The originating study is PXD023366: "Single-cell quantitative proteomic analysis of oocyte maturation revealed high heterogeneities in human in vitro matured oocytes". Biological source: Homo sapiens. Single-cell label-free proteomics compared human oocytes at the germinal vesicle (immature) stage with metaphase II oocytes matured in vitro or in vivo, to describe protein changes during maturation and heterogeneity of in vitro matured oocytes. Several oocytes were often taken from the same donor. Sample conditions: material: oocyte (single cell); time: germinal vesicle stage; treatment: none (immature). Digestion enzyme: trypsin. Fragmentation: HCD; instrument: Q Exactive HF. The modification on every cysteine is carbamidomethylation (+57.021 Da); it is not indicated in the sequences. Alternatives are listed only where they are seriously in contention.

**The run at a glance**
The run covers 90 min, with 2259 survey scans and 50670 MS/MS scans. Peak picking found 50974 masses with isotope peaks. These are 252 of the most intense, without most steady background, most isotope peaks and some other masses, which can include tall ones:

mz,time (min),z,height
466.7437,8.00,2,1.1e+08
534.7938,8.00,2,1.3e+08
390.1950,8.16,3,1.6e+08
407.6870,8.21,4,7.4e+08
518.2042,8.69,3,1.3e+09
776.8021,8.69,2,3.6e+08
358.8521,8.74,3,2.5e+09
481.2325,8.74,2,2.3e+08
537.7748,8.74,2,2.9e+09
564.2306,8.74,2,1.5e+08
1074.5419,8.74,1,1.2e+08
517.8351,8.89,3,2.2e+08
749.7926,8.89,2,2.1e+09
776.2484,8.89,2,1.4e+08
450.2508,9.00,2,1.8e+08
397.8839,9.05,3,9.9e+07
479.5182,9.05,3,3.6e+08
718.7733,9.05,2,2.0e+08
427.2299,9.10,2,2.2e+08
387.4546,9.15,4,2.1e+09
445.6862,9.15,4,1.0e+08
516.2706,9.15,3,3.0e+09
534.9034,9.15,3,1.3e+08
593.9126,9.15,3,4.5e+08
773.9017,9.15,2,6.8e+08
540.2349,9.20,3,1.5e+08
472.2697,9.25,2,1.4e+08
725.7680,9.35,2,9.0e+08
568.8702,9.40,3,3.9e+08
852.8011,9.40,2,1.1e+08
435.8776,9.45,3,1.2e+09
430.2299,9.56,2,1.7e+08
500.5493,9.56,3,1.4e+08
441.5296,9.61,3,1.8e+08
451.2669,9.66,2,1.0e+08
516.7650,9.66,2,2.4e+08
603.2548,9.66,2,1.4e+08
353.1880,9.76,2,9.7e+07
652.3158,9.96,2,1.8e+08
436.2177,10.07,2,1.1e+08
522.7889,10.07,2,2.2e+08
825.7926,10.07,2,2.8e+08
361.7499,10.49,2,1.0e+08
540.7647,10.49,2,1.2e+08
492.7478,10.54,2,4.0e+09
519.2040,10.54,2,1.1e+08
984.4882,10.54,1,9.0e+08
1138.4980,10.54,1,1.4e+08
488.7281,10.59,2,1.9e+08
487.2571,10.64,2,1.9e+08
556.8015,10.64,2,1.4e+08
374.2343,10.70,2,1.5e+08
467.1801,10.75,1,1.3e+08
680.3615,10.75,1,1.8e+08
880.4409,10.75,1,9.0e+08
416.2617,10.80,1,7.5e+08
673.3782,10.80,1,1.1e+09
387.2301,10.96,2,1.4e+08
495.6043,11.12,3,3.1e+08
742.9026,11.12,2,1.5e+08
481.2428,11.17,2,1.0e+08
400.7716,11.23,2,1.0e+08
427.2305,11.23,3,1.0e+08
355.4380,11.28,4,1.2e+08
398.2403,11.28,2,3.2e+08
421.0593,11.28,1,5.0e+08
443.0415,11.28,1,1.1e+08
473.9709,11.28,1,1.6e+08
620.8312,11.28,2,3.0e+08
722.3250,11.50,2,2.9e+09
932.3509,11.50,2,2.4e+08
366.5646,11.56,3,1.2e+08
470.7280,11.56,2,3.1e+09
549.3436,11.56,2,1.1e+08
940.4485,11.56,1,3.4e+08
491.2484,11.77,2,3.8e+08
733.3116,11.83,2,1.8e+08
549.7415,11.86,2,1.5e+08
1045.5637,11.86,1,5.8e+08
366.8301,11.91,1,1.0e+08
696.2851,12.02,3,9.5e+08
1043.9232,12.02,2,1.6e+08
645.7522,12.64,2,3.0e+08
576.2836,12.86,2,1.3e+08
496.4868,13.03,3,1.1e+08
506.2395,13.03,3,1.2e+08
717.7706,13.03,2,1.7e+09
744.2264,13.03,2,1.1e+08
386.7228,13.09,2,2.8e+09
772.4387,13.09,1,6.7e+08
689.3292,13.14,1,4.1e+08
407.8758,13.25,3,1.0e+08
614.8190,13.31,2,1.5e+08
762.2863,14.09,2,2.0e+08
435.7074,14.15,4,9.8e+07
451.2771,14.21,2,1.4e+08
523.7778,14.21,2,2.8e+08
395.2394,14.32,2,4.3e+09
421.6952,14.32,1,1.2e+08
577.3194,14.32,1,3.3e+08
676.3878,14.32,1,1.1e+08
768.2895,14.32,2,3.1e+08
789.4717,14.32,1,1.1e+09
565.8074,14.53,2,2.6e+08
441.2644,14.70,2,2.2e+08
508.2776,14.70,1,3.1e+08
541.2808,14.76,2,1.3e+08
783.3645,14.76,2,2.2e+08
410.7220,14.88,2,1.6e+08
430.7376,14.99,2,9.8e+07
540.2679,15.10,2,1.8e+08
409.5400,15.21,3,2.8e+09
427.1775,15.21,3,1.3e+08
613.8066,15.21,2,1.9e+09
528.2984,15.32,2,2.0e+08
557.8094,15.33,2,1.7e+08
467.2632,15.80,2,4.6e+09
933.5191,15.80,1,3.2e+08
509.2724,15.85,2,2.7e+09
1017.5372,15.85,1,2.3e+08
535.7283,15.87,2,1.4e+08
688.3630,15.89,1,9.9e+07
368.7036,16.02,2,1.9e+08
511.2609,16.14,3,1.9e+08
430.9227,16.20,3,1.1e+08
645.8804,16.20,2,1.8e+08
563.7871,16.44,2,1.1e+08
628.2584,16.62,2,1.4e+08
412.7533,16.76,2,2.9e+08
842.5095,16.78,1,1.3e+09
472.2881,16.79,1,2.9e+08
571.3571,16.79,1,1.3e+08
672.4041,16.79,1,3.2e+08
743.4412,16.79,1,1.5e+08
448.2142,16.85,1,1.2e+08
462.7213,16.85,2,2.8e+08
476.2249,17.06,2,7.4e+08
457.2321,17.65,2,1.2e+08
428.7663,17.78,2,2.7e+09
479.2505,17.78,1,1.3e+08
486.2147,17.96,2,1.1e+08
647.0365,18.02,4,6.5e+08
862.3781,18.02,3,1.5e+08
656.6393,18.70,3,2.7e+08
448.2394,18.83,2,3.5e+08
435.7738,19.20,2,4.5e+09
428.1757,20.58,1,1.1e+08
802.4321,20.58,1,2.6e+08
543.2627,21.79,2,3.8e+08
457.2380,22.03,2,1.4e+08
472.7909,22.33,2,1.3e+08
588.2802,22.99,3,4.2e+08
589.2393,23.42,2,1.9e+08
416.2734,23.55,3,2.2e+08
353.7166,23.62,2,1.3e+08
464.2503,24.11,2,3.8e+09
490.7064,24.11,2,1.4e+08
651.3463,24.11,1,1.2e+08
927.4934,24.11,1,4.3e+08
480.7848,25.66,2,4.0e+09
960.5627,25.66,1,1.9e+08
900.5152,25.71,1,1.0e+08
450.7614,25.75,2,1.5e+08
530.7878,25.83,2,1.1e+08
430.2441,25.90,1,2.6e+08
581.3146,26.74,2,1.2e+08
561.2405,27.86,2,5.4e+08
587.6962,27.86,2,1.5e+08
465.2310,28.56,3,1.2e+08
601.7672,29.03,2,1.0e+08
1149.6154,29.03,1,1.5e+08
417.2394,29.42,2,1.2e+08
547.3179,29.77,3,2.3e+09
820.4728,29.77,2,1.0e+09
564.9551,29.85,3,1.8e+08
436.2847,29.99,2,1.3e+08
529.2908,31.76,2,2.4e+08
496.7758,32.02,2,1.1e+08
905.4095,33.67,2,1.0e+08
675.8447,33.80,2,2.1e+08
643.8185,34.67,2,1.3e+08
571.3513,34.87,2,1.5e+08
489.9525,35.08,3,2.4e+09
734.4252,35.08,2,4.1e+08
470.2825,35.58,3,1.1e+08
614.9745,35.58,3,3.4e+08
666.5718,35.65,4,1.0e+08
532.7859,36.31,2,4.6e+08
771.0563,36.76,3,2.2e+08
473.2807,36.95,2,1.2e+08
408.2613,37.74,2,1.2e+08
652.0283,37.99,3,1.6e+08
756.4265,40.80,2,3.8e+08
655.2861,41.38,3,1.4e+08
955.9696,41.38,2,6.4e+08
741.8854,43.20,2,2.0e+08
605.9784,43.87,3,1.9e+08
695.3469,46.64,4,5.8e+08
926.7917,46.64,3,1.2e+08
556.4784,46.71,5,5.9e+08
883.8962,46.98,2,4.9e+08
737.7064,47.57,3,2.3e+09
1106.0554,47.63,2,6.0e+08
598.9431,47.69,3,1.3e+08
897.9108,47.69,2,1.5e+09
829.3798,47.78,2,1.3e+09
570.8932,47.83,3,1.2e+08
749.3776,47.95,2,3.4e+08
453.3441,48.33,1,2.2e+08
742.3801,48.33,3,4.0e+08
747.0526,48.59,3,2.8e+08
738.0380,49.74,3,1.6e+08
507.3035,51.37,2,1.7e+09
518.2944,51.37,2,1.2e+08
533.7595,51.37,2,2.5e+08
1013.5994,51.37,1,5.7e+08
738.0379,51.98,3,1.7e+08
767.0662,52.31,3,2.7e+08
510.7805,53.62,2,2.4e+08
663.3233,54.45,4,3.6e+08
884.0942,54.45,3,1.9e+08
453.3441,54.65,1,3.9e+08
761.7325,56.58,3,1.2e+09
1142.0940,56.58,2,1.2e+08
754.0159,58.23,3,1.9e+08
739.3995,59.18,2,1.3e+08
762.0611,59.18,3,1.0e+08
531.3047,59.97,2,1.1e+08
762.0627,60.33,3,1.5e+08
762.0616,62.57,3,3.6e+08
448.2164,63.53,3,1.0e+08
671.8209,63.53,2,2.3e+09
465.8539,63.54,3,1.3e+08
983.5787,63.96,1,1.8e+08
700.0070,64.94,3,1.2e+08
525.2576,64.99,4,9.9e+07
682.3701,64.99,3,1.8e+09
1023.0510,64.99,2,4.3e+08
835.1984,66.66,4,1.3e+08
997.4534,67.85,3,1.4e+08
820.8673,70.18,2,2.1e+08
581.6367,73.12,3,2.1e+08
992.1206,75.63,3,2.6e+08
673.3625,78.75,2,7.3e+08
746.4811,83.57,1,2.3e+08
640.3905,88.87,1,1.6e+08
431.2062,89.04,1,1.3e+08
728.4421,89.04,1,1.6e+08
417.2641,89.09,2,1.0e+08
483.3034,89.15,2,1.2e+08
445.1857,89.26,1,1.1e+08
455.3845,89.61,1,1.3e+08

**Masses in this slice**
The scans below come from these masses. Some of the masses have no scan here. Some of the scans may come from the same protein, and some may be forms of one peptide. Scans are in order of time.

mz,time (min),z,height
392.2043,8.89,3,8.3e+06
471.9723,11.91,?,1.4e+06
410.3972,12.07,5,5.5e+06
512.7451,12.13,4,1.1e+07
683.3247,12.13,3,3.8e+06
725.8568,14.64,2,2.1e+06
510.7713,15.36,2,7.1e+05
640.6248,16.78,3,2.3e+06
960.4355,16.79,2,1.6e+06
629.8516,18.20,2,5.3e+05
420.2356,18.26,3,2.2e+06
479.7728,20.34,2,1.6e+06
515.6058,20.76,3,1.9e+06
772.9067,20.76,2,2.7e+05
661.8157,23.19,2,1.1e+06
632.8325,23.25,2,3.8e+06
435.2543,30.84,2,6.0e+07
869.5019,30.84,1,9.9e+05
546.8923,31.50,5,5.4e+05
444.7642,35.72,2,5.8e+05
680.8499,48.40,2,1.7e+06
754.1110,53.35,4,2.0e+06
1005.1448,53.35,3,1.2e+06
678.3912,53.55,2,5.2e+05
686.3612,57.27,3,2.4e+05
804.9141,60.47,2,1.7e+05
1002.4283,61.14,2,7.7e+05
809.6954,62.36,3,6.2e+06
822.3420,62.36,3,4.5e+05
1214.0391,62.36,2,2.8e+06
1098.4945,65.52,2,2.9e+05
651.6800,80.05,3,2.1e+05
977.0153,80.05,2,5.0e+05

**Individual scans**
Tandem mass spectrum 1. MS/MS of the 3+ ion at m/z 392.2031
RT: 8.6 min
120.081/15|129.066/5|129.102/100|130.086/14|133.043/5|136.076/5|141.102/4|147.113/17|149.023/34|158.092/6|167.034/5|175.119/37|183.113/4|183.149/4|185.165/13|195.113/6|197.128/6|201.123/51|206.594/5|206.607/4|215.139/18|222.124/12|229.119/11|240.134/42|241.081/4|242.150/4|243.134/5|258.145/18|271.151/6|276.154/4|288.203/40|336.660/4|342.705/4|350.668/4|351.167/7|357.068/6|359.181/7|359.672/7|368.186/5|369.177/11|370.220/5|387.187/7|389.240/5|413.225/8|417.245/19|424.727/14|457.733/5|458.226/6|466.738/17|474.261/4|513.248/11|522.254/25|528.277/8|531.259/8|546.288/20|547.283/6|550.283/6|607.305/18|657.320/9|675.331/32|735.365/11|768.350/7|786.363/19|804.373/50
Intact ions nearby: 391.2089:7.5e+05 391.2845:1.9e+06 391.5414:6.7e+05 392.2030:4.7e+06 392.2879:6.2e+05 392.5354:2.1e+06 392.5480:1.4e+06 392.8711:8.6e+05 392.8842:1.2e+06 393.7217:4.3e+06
Likeliest peptide: LEKEEEEIR - 99%
Assignments:
* 158.092 = y1-NH3
* 175.119 = y1
* 215.139 = a2
* 243.134 = b2
* 288.203 = y2
* 369.177 = int(EKE-H2O)
* 387.187 = int(EKE)
* 417.245 = y3
* 457.733 = y7-H2O++
* 458.226 = y7-NH3++
* 466.738 = y7++
* 522.254 = y8-H2O++
* 528.277 = y4-H2O
* 531.259 = y8++
* 546.288 = y4
* 657.320 = y5-H2O
* 675.331 = y5
* 786.363 = y6-H2O
* 804.373 = y6
Likely interfering peptide: DLVLQGHHTR (3+), giving b2 229.119, y3 413.225, y4 550.283, y5 607.305, y6 735.365

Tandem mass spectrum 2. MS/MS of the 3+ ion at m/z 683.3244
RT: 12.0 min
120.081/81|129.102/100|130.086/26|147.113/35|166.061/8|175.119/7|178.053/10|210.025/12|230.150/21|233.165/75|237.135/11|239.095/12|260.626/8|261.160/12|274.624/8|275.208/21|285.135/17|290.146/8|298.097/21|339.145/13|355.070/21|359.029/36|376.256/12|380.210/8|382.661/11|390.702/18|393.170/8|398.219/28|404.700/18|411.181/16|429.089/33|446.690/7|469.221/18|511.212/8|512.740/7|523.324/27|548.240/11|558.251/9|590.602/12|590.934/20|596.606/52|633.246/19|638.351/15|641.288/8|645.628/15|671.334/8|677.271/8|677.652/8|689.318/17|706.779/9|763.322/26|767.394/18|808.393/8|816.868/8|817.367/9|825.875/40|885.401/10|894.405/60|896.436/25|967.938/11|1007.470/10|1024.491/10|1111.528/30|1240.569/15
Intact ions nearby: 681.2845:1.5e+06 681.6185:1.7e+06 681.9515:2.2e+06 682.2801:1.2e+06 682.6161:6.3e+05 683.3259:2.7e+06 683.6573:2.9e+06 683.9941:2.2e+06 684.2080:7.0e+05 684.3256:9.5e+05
Likeliest peptide: LFHCLHESQEEDFTKK - 99%
Assignments:
* 120.081 = imm F
* 129.102 = y1-H2O
* 130.086 = y1-NH3
* 147.113 = y1
* 230.150 = int(TK)
* 233.165 = a2
* 261.160 = b2
* 275.208 = y2
* 285.135 = int(FH)
* 298.097 = int(HC)
* 376.256 = y3
* 380.210 = b3-H2O
* 398.219 = b3
* 404.700 = b6++
* 411.181 = int(HCL)
* 469.221 = b7++
* 512.740 = b8++
* 523.324 = y4
* 548.240 = int(HCLH)
* 558.251 = b4
* 596.606 = y14+++
* 638.351 = y5
* 641.288 = b10++
* 645.628 = y15+++
* 671.334 = b5
* 677.652 = parent-NH3+++
* 689.318 = y11++
* 763.322 = b12++
* 767.394 = y6
* 808.393 = b6
* 816.868 = y13-H2O++
* 817.367 = y13-NH3++
* 825.875 = y13++
* 885.401 = y14-H2O++
* 894.405 = y14++
* 896.436 = y7
* 967.938 = y15++
* 1007.470 = y8-NH3
* 1024.491 = y8
* 1111.528 = y9
* 1240.569 = y10

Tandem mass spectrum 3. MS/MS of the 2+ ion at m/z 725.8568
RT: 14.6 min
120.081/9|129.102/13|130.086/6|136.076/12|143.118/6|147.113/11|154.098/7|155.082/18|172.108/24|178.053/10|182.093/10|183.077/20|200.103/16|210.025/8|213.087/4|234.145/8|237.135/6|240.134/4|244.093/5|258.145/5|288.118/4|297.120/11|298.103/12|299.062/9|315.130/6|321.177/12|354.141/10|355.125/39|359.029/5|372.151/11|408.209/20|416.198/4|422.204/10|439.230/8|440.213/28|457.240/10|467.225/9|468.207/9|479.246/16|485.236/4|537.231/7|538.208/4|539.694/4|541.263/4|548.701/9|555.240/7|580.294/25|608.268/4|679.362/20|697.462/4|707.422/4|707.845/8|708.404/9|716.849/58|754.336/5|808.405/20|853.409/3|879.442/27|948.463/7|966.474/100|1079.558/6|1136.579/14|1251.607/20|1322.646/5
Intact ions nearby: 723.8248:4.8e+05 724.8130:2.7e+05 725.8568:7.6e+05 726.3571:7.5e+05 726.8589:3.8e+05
Likeliest peptide: QADGISAEVTASSSK - 99%
Assignments:
* 129.102 = y1-H2O
* 130.086 = y1-NH3
* 147.113 = y1
* 172.108 = a2
* 182.093 = b2-H2O
* 183.077 = b2-NH3
* 200.103 = b2
* 234.145 = y2
* 240.134 = int(GIS-H2O)
* 244.093 = int(ADG)
* 258.145 = int(GIS)
* 288.118 = int(SAE)
* 297.120 = b3-H2O
* 298.103 = b3-NH3
* 315.130 = b3
* 321.177 = y3
* 354.141 = b4-H2O
* 355.125 = b4-NH3
* 372.151 = b4
* 408.209 = y4
* 457.240 = a5
* 467.225 = b5-H2O
* 468.207 = b5-NH3
* 479.246 = y5
* 485.236 = b5
* 555.240 = b6-NH3
* 580.294 = y6
* 679.362 = y7
* 716.849 = parent-H2O++
* 754.336 = b8-H2O
* 808.405 = y8
* 853.409 = b9-H2O
* 879.442 = y9
* 948.463 = y10-H2O
* 966.474 = y10
* 1079.558 = y11
* 1136.579 = y12
* 1251.607 = y13
* 1322.646 = y14

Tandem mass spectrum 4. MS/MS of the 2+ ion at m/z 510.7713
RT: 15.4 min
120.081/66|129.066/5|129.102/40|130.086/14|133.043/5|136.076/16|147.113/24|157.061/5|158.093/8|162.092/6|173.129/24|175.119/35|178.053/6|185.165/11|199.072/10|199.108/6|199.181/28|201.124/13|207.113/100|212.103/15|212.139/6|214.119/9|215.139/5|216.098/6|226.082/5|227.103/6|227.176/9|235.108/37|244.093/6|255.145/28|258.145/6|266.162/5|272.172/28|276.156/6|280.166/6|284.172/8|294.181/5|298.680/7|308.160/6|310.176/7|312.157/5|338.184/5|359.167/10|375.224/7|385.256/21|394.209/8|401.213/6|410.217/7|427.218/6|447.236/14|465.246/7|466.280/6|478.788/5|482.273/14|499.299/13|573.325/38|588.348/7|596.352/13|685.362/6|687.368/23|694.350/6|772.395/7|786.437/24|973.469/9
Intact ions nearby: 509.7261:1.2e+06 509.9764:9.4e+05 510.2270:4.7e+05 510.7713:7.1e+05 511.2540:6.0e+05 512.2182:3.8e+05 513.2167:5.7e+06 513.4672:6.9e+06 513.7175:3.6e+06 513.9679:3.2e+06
Likeliest peptide: SFVNPTVEK - 99%
Assignments:
* 120.081 = imm F
* 129.102 = y1-H2O
* 130.086 = y1-NH3
* 147.113 = y1
* 207.113 = a2
* 235.108 = b2
* 258.145 = y2-H2O
* 276.156 = y2
* 375.224 = y3
* 427.218 = int(PTVE)
* 573.325 = y5
* 687.368 = y6
* 786.437 = y7

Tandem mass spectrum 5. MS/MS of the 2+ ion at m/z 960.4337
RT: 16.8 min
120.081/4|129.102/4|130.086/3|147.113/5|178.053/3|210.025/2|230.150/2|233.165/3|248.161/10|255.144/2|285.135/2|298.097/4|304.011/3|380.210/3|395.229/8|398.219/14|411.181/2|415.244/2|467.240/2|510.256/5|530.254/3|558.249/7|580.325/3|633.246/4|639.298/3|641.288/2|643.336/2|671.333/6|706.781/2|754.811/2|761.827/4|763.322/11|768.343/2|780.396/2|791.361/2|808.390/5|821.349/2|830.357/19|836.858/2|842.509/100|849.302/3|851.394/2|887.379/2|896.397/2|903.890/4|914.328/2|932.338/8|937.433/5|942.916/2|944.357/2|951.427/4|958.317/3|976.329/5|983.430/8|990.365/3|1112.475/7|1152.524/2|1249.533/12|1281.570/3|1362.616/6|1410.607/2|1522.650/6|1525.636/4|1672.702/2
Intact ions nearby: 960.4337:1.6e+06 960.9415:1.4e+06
Against scan 2, the neutral mass is about 128.10 Da lighter. Shared peaks include scan 2's b3, b4, b5, b6, b10++, b12++ and y1. Moved by the same mass: scan 2's y3 to 248.161 (y2 here), y4 to 395.229 (y3 here), y5 to 510.256 (y4 here), y6 to 639.298 (y5 here), y7 to 768.343 (y6 here).
Likeliest peptide: LFHCLHESQEEDFTK - 99%
Assignments:
* 120.081 = imm F
* 129.102 = y1-H2O
* 130.086 = y1-NH3
* 147.113 = y1
* 230.150 = y2-H2O
* 233.165 = a2
* 248.161 = y2
* 285.135 = int(FH)
* 298.097 = int(HC)
* 380.210 = b3-H2O
* 395.229 = y3
* 398.219 = b3
* 411.181 = int(HCL)
* 510.256 = y4
* 530.254 = a4
* 558.249 = b4
* 639.298 = y5
* 641.288 = b10++
* 643.336 = a5
* 671.333 = b5
* 754.811 = b12-NH3++
* 761.827 = y12++
* 763.322 = b12++
* 768.343 = y6
* 780.396 = a6
* 808.390 = b6
* 821.349 = y13-H2O++
* 830.357 = y13++
* 836.858 = b13++
* 887.379 = b14++
* 896.397 = y7
* 903.890 = y14++
* 937.433 = b7
* 951.427 = parent-H2O++
* 983.430 = y8
* 1112.475 = y9
* 1152.524 = b9
* 1249.533 = y10
* 1281.570 = b10
* 1362.616 = y11
* 1410.607 = b11
* 1522.650 = y12
* 1525.636 = b12
* 1672.702 = b13

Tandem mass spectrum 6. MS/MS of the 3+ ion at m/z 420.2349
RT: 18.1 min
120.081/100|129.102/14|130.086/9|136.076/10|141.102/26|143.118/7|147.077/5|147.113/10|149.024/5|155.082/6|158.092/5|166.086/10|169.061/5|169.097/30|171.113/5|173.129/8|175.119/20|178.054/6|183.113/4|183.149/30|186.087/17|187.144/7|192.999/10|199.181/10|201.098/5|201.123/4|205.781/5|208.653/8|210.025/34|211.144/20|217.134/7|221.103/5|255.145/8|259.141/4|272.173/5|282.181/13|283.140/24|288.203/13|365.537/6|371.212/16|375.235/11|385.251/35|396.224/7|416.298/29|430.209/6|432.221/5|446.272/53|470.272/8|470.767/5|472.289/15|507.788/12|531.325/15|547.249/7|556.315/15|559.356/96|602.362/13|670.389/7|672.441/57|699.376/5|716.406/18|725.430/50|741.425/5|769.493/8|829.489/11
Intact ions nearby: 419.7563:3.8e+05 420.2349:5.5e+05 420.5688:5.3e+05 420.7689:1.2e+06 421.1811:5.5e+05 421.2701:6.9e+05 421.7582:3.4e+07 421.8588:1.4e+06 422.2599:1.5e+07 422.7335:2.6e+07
Likeliest peptide: FPGQLNADLRK - 99%
Assignments:
* 120.081 = imm F
* 129.102 = y1-H2O
* 130.086 = y1-NH3
* 147.113 = y1
* 208.653 = y3++
* 217.134 = a2
* 283.140 = int(PGQ)
* 371.212 = y10+++
* 396.224 = int(PGQL)
* 416.298 = y3
* 430.209 = b4
* 470.272 = y8-H2O++
* 470.767 = y8-NH3++
* 507.788 = y9++
* 531.325 = y4
* 556.315 = y10++
* 602.362 = y5
* 699.376 = y6-NH3
* 716.406 = y6
* 829.489 = y7

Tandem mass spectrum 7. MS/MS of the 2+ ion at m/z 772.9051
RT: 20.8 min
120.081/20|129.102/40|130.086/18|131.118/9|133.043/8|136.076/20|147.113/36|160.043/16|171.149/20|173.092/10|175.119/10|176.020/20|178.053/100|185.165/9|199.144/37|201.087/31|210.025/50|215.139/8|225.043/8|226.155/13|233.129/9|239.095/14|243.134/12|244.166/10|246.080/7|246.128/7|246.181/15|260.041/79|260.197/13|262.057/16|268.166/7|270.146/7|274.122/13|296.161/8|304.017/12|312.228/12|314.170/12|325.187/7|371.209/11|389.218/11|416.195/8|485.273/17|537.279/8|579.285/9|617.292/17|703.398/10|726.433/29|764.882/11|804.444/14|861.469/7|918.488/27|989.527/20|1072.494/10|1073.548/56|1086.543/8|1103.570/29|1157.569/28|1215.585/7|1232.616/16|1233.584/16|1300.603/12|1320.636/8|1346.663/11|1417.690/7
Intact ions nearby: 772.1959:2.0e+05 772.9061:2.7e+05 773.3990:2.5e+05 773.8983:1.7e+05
Likeliest peptide: VVICPDASLEDAKK - 90%
Assignments:
* 129.102 = y1-H2O
* 130.086 = y1-NH3
* 133.043 = imm C(cam)
* 147.113 = y1
* 171.149 = a2
* 199.144 = b2
* 312.228 = b3
* 537.279 = y10++
* 617.292 = y11++
* 703.398 = y6
* 861.469 = y8
* 1073.548 = y10
* 1233.584 = y11
* 1346.663 = y12

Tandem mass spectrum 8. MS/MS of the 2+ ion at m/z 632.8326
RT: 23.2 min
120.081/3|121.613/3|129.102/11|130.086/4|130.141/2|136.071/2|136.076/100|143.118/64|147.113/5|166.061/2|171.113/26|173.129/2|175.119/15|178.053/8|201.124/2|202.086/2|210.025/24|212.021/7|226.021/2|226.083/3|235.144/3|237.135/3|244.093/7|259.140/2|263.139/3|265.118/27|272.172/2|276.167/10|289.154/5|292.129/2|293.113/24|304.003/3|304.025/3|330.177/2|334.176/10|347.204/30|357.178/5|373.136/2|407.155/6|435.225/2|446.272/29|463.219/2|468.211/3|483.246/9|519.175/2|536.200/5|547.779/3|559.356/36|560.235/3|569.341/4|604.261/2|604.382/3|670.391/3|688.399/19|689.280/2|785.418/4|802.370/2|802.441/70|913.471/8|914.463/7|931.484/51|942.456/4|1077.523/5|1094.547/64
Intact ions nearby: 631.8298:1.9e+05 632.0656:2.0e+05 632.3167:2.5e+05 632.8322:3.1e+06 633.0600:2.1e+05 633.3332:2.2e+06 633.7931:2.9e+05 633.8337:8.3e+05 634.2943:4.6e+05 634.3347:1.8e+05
Likeliest peptide: AVYENELVATR - 99%
Assignments:
* 136.076 = imm Y
* 143.118 = a2
* 171.113 = b2
* 175.119 = y1
* 226.083 = int(EN-H2O)
* 235.144 = int(VY-CO)
* 244.093 = int(EN)
* 259.140 = y2-NH3
* 263.139 = int(VY)
* 265.118 = int(YE-CO)
* 276.167 = y2
* 293.113 = int(YE)
* 330.177 = y3-NH3
* 334.176 = b3
* 347.204 = y3
* 357.178 = int(NEL)
* 373.136 = int(ENE)
* 407.155 = int(YEN)
* 435.225 = a4
* 446.272 = y4
* 463.219 = b4
* 536.200 = int(YENE)
* 547.779 = y9++
* 559.356 = y5
* 560.235 = b5-NH3
* 670.391 = y6-H2O
* 688.399 = y6
* 689.280 = b6-NH3
* 785.418 = y7-NH3
* 802.441 = y7
* 913.471 = y8-H2O
* 914.463 = y8-NH3
* 931.484 = y8
* 1077.523 = y9-NH3
* 1094.547 = y9

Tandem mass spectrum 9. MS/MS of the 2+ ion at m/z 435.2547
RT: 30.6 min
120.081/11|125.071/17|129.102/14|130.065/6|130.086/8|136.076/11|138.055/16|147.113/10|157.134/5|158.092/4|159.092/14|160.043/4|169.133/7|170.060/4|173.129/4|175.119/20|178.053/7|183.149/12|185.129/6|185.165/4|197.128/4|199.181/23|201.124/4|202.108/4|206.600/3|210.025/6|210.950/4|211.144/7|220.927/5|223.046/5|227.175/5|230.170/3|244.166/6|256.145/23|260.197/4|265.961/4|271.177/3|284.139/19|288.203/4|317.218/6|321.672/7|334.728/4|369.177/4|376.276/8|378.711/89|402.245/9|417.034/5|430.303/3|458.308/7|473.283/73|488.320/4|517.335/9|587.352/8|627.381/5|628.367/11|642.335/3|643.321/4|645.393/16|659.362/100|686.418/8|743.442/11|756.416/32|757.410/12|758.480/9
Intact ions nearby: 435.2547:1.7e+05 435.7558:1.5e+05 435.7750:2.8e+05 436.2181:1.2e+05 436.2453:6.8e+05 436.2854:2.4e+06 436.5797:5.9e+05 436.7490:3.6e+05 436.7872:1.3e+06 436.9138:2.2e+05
Likeliest peptide: IPWANLR - 99%
Assignments:
* 158.092 = y1-NH3
* 159.092 = imm W
* 175.119 = y1
* 183.149 = a2
* 211.144 = b2
* 256.145 = int(PW-CO)
* 271.177 = y2-NH3
* 284.139 = int(PW)
* 288.203 = y2
* 321.672 = y5-NH3++
* 378.711 = y6++
* 402.245 = y3
* 473.283 = y4
* 642.335 = y5-NH3
* 659.362 = y5
* 756.416 = y6

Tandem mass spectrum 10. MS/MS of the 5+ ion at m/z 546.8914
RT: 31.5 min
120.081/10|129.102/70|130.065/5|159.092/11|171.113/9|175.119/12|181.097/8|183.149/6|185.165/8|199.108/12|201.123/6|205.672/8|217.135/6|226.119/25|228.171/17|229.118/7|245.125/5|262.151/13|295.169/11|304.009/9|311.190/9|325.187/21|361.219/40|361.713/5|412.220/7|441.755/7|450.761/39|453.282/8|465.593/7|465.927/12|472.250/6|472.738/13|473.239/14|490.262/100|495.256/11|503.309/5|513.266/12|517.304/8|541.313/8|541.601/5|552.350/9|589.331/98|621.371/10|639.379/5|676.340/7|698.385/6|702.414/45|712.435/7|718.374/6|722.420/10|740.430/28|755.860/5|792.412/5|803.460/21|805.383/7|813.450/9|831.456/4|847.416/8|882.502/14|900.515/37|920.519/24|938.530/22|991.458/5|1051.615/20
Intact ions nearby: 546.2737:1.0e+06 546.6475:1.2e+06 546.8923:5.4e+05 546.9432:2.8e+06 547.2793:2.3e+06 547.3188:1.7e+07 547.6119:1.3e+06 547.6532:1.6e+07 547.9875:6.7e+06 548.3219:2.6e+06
Likeliest peptide: YPDSHLPTLGSKTPPASPHRVSDLR isolated at M+2 - 40%
Assignments:
* 175.119 = y1
* 295.169 = y5++
* 472.250 = y4-H2O
* 473.239 = y4-NH3
* 490.262 = y4
* 589.331 = y5

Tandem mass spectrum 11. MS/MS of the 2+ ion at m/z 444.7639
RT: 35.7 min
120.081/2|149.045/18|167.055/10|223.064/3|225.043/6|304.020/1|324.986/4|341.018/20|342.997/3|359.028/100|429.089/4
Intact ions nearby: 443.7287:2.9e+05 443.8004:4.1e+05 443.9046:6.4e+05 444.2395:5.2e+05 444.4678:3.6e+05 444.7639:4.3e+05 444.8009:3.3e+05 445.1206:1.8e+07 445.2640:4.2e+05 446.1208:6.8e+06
Likeliest peptide: FSILPSPK - 40%
Assignments:
* 120.081 = imm F

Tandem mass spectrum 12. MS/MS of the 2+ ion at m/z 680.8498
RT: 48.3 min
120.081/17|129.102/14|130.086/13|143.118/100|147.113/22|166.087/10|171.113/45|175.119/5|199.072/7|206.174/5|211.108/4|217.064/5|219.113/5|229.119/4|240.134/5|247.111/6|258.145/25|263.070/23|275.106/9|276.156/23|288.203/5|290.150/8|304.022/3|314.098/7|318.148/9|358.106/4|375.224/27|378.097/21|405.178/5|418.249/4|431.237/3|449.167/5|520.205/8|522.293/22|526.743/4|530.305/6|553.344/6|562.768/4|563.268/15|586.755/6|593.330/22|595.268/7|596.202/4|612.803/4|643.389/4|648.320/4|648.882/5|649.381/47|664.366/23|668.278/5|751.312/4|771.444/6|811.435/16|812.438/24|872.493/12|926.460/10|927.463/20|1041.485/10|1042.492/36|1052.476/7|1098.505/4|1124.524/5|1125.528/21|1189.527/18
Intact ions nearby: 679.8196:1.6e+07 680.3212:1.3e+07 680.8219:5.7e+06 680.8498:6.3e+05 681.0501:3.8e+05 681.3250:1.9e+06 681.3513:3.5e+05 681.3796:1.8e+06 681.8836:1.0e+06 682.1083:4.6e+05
Likeliest peptide: EMDITQLVQQR - 90%
Assignments:
* 175.119 = y1
* 358.106 = b3-H2O
* 431.237 = y3
* 530.305 = y4
* 643.389 = y5
* 771.444 = y6
* 872.493 = y7
* 1041.485 = b9-NH3
Likely interfering peptide: AVM[Oxidation]DDFAAFVEK (2+), giving y1 147.113, b2 171.113, y2 276.156, b3 318.148, y3 375.224, y4 522.293, y5 593.330, y6 664.366, y7 811.435, y8 926.460

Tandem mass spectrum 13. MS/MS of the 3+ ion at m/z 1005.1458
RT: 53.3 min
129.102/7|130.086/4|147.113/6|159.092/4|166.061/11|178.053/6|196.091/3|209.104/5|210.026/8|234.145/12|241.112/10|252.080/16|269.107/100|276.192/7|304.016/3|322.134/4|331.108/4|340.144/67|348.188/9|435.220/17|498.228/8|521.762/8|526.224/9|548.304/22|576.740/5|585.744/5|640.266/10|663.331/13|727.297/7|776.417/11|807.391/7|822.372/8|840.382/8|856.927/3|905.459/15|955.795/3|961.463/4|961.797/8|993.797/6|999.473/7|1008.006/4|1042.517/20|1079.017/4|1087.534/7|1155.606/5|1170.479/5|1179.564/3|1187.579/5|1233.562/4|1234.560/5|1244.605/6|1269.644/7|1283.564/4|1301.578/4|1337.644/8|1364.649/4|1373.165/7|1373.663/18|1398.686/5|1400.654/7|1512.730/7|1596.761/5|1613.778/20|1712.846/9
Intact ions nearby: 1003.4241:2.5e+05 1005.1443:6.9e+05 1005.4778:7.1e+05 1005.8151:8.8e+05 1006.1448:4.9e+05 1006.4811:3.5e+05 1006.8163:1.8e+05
Likeliest peptide: MHAWNSICSTLVTNENLHELDLSNSK - 99%
Assignments:
* 129.102 = y1-H2O
* 130.086 = y1-NH3
* 147.113 = y1
* 159.092 = imm W
* 209.104 = int(HA)
* 234.145 = y2
* 241.112 = a2
* 269.107 = b2
* 322.134 = b3-H2O
* 340.144 = b3
* 348.188 = y3
* 435.220 = y4
* 498.228 = a4
* 521.762 = y9++
* 526.224 = b4
* 548.304 = y5
* 585.744 = b10-H2O++
* 640.266 = b5
* 663.331 = y6
* 727.297 = b6
* 776.417 = y7
* 807.391 = y14++
* 822.372 = b7-H2O
* 840.382 = b7
* 856.927 = y15++
* 905.459 = y8
* 961.463 = y25+++
* 961.797 = y25+++ 13C
* 999.473 = parent-NH3+++
* 1042.517 = y9
* 1079.017 = y19-NH3++
* 1087.534 = y19++
* 1155.606 = y10
* 1170.479 = b10-H2O
* 1187.579 = y21++
* 1233.562 = b21++
* 1244.605 = y22++
* 1269.644 = y11
* 1283.564 = b11-H2O
* 1301.578 = b11
* 1337.644 = y23++
* 1364.649 = y24-NH3++
* 1373.165 = y24++
* 1373.663 = y24++ 13C
* 1398.686 = y12
* 1400.654 = b12
* 1512.730 = y13
* 1596.761 = y14-NH3
* 1613.778 = y14
* 1712.846 = y15

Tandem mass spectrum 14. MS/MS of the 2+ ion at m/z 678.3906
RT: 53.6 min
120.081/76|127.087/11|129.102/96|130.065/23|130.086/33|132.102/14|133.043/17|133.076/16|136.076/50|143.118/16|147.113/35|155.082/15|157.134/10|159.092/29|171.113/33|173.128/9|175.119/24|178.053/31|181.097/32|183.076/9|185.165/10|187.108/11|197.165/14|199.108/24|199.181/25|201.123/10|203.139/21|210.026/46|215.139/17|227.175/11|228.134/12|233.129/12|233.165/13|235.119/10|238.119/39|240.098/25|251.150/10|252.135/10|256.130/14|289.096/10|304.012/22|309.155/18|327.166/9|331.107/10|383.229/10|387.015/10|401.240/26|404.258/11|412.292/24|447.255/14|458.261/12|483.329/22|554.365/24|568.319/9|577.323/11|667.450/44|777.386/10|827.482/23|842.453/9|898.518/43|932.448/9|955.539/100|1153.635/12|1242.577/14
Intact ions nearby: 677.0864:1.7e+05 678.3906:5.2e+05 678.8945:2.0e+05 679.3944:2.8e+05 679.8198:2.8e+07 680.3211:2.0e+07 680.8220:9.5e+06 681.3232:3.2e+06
Likeliest peptide: KGLIAAICAGPTAL - 99%
Assignments:
* 132.102 = y1
* 133.043 = imm C(cam)
* 203.139 = y2
* 238.119 = int(GPT-H2O)
* 256.130 = int(GPT)
* 289.096 = int(CAG)
* 327.166 = int(AGPT)
* 383.229 = y4-H2O
* 401.240 = y4
* 412.292 = b4
* 458.261 = y5
* 483.329 = b5
* 554.365 = b6
* 568.319 = b12-H2O++
* 577.323 = b12++
* 667.450 = b7
* 827.482 = b8
* 898.518 = b9
* 955.539 = b10
* 1153.635 = b12

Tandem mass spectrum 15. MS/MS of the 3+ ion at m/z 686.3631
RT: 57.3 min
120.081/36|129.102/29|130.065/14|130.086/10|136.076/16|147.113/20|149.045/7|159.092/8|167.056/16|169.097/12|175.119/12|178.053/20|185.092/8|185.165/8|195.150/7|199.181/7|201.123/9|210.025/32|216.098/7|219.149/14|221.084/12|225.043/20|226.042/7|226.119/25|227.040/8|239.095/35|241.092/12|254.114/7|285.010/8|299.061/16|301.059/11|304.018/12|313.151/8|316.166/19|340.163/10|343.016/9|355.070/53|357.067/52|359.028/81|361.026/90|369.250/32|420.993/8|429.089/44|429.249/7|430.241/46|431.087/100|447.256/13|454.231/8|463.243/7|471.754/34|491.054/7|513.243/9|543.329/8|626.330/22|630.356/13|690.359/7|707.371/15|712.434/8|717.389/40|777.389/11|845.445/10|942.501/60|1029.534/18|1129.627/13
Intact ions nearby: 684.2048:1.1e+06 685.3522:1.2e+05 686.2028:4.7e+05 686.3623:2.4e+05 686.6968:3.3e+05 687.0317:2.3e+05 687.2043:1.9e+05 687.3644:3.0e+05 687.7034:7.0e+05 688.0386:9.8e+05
Likeliest peptide: GGTPAFLPSSLSPQSSLPASR - 99%
Assignments:
* 120.081 = imm F
* 175.119 = y1
* 216.098 = b3
* 313.151 = b4
* 316.166 = y3-NH3
* 429.249 = int(PAFL)
* 430.241 = y4
* 463.243 = y9-NH3++
* 471.754 = y9++
* 513.243 = b6-H2O
* 543.329 = y5
* 626.330 = b7-H2O
* 630.356 = y6
* 707.371 = y14++
* 717.389 = y7
* 845.445 = y8
* 942.501 = y9
* 1029.534 = y10

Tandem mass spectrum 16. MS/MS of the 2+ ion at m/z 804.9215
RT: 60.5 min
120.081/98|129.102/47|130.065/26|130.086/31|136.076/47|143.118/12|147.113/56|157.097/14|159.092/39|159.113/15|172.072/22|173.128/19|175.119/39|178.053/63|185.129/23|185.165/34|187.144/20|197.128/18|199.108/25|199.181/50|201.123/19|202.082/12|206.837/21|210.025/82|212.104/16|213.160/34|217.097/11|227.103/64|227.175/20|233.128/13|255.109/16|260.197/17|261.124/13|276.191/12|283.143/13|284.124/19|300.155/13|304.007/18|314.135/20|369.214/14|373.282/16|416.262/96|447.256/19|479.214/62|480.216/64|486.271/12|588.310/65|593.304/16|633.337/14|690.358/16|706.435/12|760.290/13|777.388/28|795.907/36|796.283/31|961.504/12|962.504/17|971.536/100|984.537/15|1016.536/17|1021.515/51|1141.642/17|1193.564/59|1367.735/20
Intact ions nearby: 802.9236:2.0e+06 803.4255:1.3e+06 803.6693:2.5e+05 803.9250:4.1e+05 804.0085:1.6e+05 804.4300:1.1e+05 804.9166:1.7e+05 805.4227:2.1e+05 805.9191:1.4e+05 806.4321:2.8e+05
Likeliest peptide: MLKTESSGERTTLR - 25%
Assignments:
* 175.119 = y1
* 690.358 = b6
* 777.388 = b7
* 795.907 = parent-H2O++

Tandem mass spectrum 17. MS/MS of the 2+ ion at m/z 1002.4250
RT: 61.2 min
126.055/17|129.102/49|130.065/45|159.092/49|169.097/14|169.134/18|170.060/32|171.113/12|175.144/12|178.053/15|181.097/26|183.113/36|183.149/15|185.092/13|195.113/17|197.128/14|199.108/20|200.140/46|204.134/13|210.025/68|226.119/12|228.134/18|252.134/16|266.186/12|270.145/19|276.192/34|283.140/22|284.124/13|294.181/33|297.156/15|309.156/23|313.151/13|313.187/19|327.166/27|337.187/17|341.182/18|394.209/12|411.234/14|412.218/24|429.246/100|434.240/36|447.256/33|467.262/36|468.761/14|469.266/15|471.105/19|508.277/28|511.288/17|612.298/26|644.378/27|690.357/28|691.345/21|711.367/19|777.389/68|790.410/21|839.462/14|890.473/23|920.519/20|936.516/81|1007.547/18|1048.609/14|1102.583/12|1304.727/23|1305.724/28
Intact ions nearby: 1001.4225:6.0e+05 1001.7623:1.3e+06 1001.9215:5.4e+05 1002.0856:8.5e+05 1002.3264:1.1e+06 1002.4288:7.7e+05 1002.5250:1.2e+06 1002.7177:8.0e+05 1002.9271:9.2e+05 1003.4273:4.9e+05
Likeliest peptide: no peptide assigned

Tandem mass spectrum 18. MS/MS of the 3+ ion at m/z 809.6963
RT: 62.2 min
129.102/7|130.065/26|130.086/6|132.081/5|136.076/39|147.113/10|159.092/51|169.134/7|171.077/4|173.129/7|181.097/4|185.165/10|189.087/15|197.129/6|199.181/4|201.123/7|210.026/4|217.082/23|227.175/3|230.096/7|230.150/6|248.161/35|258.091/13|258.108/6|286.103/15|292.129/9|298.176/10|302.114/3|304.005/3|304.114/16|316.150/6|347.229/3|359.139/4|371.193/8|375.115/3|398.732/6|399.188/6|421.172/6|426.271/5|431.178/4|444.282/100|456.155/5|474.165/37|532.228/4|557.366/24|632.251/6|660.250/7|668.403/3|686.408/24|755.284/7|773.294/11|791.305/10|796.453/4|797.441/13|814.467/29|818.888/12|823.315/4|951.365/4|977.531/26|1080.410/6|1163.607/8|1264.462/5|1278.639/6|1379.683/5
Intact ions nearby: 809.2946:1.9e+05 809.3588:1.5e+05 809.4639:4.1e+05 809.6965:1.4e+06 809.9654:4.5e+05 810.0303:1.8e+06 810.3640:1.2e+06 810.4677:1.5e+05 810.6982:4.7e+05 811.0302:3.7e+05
Likeliest peptide: SESLDDGSPCTDWYQELPVTK - 99%
Assignments:
* 129.102 = y1-H2O
* 130.086 = y1-NH3
* 136.076 = imm Y
* 147.113 = y1
* 159.092 = imm W
* 169.134 = int(PV-CO)
* 173.129 = int(SL-CO)
* 189.087 = a2
* 197.129 = int(PV)
* 201.123 = int(SL)
* 217.082 = b2
* 230.096 = int(PC-CO)
* 230.150 = y2-H2O
* 248.161 = y2
* 258.091 = int(PC)
* 258.108 = int(QE)
* 286.103 = b3-H2O
* 292.129 = int(YQ)
* 298.176 = int(PVT)
* 302.114 = int(DW)
* 304.114 = b3
* 316.150 = int(SLD)
* 347.229 = y3
* 359.139 = int(PCT)
* 371.193 = int(QEL)
* 375.115 = int(DDGS)
* 398.732 = y7-H2O++
* 399.188 = b4-H2O
* 421.172 = int(YQE)
* 426.271 = y4-H2O
* 431.178 = int(SLDD)
* 444.282 = y4
* 474.165 = int(PCTD)
* 532.228 = b5
* 557.366 = y5
* 660.250 = int(PCTDW)
* 668.403 = y6-H2O
* 686.408 = y6
* 773.294 = b8-H2O
* 791.305 = b8
* 796.453 = y7-H2O
* 797.441 = y7-NH3
* 814.467 = y7
* 818.888 = y13++
* 977.531 = y8
* 1163.607 = y9
* 1264.462 = b12
* 1278.639 = y10
* 1379.683 = y11

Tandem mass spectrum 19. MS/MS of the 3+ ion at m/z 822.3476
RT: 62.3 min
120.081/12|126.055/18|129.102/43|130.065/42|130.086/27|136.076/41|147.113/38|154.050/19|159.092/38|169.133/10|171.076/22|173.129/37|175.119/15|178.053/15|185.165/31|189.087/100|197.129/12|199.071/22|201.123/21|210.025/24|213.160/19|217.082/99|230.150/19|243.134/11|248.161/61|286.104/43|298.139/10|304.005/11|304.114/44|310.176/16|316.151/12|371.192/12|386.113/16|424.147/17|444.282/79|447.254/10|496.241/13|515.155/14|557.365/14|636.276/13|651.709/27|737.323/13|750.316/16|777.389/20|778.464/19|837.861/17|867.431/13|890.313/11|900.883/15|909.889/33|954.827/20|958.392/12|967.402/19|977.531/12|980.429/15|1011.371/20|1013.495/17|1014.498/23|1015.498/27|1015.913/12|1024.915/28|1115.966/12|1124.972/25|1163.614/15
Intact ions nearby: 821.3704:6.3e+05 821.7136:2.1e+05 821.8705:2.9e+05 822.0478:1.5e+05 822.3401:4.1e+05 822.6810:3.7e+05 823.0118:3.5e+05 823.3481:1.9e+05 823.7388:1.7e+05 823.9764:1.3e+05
Compared with scan 18, this peptide measures about 37.95 Da heavier. Recurring here: that scan's b2, b3, y1, y2, y4, y5, y8 and y9. Moved by the same mass, divided by the ion's charge: that scan's y13++ to 837.861.
Likeliest peptide: SESLDDGSPCTDWYQELPVTK, carrying a potassium ion in place of a proton (+37.956 Da) at an undetermined site - 90%
Assignments:
* 129.102 = y1-H2O
* 130.086 = y1-NH3
* 136.076 = imm Y
* 147.113 = y1
* 159.092 = imm W
* 169.133 = int(PV-CO)
* 173.129 = int(SL-CO)
* 189.087 = a2
* 197.129 = int(PV)
* 199.071 = b2-H2O
* 201.123 = int(SL)
* 217.082 = b2
* 230.150 = y2-H2O
* 243.134 = int(EL)
* 248.161 = y2
* 286.104 = b3-H2O
* 298.139 = int(SLD-H2O)
* 304.114 = b3
* 316.151 = int(SLD)
* 371.192 = int(QEL)
* 444.282 = y4
* 557.365 = y5
* 750.316 = y19+++
* 837.861 = y13++
* 900.883 = y15-H2O++
* 909.889 = y15++
* 958.392 = y16-H2O++
* 967.402 = y16++
* 977.531 = y8
* 1015.913 = y17-H2O++
* 1024.915 = y17++
* 1115.966 = y19-H2O++
* 1124.972 = y19++
* 1163.614 = y9

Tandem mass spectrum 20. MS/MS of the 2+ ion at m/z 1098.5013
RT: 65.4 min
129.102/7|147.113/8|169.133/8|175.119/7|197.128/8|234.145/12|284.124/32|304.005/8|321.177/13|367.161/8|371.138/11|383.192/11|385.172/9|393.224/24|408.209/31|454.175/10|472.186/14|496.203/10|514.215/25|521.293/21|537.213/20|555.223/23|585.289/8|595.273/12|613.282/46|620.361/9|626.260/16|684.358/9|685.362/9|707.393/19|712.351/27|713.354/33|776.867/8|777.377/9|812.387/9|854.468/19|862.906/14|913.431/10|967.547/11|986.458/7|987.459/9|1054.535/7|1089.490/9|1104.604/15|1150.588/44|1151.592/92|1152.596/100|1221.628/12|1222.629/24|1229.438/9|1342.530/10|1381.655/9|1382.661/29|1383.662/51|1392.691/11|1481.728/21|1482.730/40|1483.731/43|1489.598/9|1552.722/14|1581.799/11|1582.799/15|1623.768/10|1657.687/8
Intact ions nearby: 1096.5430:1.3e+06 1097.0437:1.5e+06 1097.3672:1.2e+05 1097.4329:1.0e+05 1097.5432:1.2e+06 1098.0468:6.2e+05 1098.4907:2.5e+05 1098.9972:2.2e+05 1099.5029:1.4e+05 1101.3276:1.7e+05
Likeliest peptide: CN[Ammonia-loss]LTTACCQHLFSVLSSSK - 75%
Assignments:
* 129.102 = y1-H2O
* 147.113 = y1
* 234.145 = y2
* 321.177 = y3
* 371.138 = b3
* 408.209 = y4
* 454.175 = b4-H2O
* 472.186 = b4
* 521.293 = y5
* 555.223 = b5-H2O
* 620.361 = y6
* 626.260 = b6-H2O
* 707.393 = y7
* 776.867 = y13++
* 812.387 = y14++
* 854.468 = y8
* 862.906 = y15++
* 913.431 = y16++
* 967.547 = y9
* 1089.490 = parent-H2O++
* 1104.604 = y10
* 1229.438 = b10
* 1342.530 = b11
* 1392.691 = y12
* 1489.598 = b12
* 1552.722 = y13
* 1623.768 = y14
* 1657.687 = b14-H2O

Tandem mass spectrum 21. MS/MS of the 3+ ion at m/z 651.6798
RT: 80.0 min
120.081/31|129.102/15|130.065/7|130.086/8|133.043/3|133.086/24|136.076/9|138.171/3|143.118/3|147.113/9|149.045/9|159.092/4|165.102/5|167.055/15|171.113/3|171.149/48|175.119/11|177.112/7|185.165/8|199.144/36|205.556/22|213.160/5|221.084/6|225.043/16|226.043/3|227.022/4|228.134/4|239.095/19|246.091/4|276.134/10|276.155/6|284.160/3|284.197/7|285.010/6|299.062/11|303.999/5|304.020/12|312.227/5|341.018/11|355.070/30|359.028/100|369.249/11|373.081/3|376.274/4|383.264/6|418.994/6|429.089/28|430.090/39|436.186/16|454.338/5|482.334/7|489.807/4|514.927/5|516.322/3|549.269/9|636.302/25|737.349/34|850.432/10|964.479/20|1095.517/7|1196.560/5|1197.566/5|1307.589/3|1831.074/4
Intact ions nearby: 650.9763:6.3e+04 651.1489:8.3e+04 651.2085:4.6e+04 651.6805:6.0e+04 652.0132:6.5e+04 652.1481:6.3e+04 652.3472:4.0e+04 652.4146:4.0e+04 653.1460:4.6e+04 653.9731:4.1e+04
Likeliest peptide: VVLGIFQTMNLTSLCEK - 99%
Assignments:
* 120.081 = imm F
* 129.102 = y1-H2O
* 130.086 = y1-NH3
* 133.043 = imm C(cam)
* 147.113 = y1
* 171.149 = a2
* 199.144 = b2
* 276.155 = y2
* 284.197 = int(LGI)
* 312.227 = b3
* 369.249 = b4
* 383.264 = int(VLGI)
* 436.186 = y3
* 454.338 = a5
* 482.334 = b5
* 549.269 = y4
* 636.302 = y5
* 737.349 = y6
* 850.432 = y7
* 964.479 = y8
* 1095.517 = y9
* 1196.560 = y10
* 1197.566 = y10 13C
* 1307.589 = y11-NH3

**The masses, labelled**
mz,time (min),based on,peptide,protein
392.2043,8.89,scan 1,LEKEEEEIR,NPM2
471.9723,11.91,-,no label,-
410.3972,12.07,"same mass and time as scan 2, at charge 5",LFHCLHESQEEDFTKK,NLRP13
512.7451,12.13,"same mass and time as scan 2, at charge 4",LFHCLHESQEEDFTKK,NLRP13
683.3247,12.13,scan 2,LFHCLHESQEEDFTKK,NLRP13
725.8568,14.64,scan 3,QADGISAEVTASSSK,BMP15
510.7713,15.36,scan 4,SFVNPTVEK,ZP4
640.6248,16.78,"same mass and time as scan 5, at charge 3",LFHCLHESQEEDFTK,NLRP13
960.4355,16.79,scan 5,LFHCLHESQEEDFTK,NLRP13
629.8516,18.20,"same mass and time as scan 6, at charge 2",FPGQLNADLRK,TUBB8 (or a close relative)
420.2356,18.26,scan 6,FPGQLNADLRK,TUBB8 (or a close relative)
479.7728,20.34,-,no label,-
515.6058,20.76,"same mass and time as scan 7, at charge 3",VVICPDASLEDAKK,PARK7
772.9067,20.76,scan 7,VVICPDASLEDAKK,PARK7
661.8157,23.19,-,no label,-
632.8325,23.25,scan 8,AVYENELVATR,ZP4
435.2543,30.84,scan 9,IPWANLR,NLRP13
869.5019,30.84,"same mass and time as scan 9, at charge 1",IPWANLR,NLRP13
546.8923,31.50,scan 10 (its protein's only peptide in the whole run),YPDSHLPTLGSKTPPASPHRVSDLR isolated at M+2 (only a guess),"KIAA1217, if the peptide is right (rests on one peptide)"
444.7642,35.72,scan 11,FSILPSPK (only a guess),"TUBB8 (or a close relative), if the peptide is right"
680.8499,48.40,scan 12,EMDITQLVQQR,BMP15
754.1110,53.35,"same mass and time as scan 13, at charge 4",MHAWNSICSTLVTNENLHELDLSNSK,NLRP13
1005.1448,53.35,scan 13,MHAWNSICSTLVTNENLHELDLSNSK,NLRP13
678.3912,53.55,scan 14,KGLIAAICAGPTAL,PARK7
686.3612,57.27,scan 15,GGTPAFLPSSLSPQSSLPASR,PDLIM2
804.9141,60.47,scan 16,MLKTESSGERTTLR (only a guess),-
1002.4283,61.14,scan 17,no label,-
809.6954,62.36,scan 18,SESLDDGSPCTDWYQELPVTK,NLRP13
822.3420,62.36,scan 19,SESLDDGSPCTDWYQELPVTK + a potassium ion in place of a proton (+37.956 Da) (site open),NLRP13
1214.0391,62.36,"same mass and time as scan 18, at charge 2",SESLDDGSPCTDWYQELPVTK,NLRP13
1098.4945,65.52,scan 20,CN[Ammonia-loss]LTTACCQHLFSVLSSSK (uncertain),"NLRP13, if the peptide is right"
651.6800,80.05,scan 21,VVLGIFQTMNLTSLCEK,NLRP13
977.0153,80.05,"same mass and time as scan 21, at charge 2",VVLGIFQTMNLTSLCEK,NLRP13

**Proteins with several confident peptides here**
- Scans 2, 5, 9, 13, 18, 19 and 21: 6 peptides of NACHT, LRR and PYD domains-containing protein 13 (NLRP13, Q86W25). These scans cover residues 55-61, 84-100, 323-343, 638-653 and 712-737 of its 1043 residues. Scan 20 may belong here too.
- Scans 3 and 12: 2 peptides of Bone morphogenetic protein 15 (BMP15, O95972). These scans cover residues 183-193 and 268-282 of its 392 residues.
- Scans 4 and 8: 2 peptides of Zona pellucida sperm-binding protein 4 (ZP4, Q12836). These scans cover residues 253-263 and 423-431 of its 540 residues.
- Scans 7 and 14: 2 peptides of Parkinson disease protein 7 (PARK7, Q99497). These scans cover residues 50-63 and 99-112 of its 189 residues.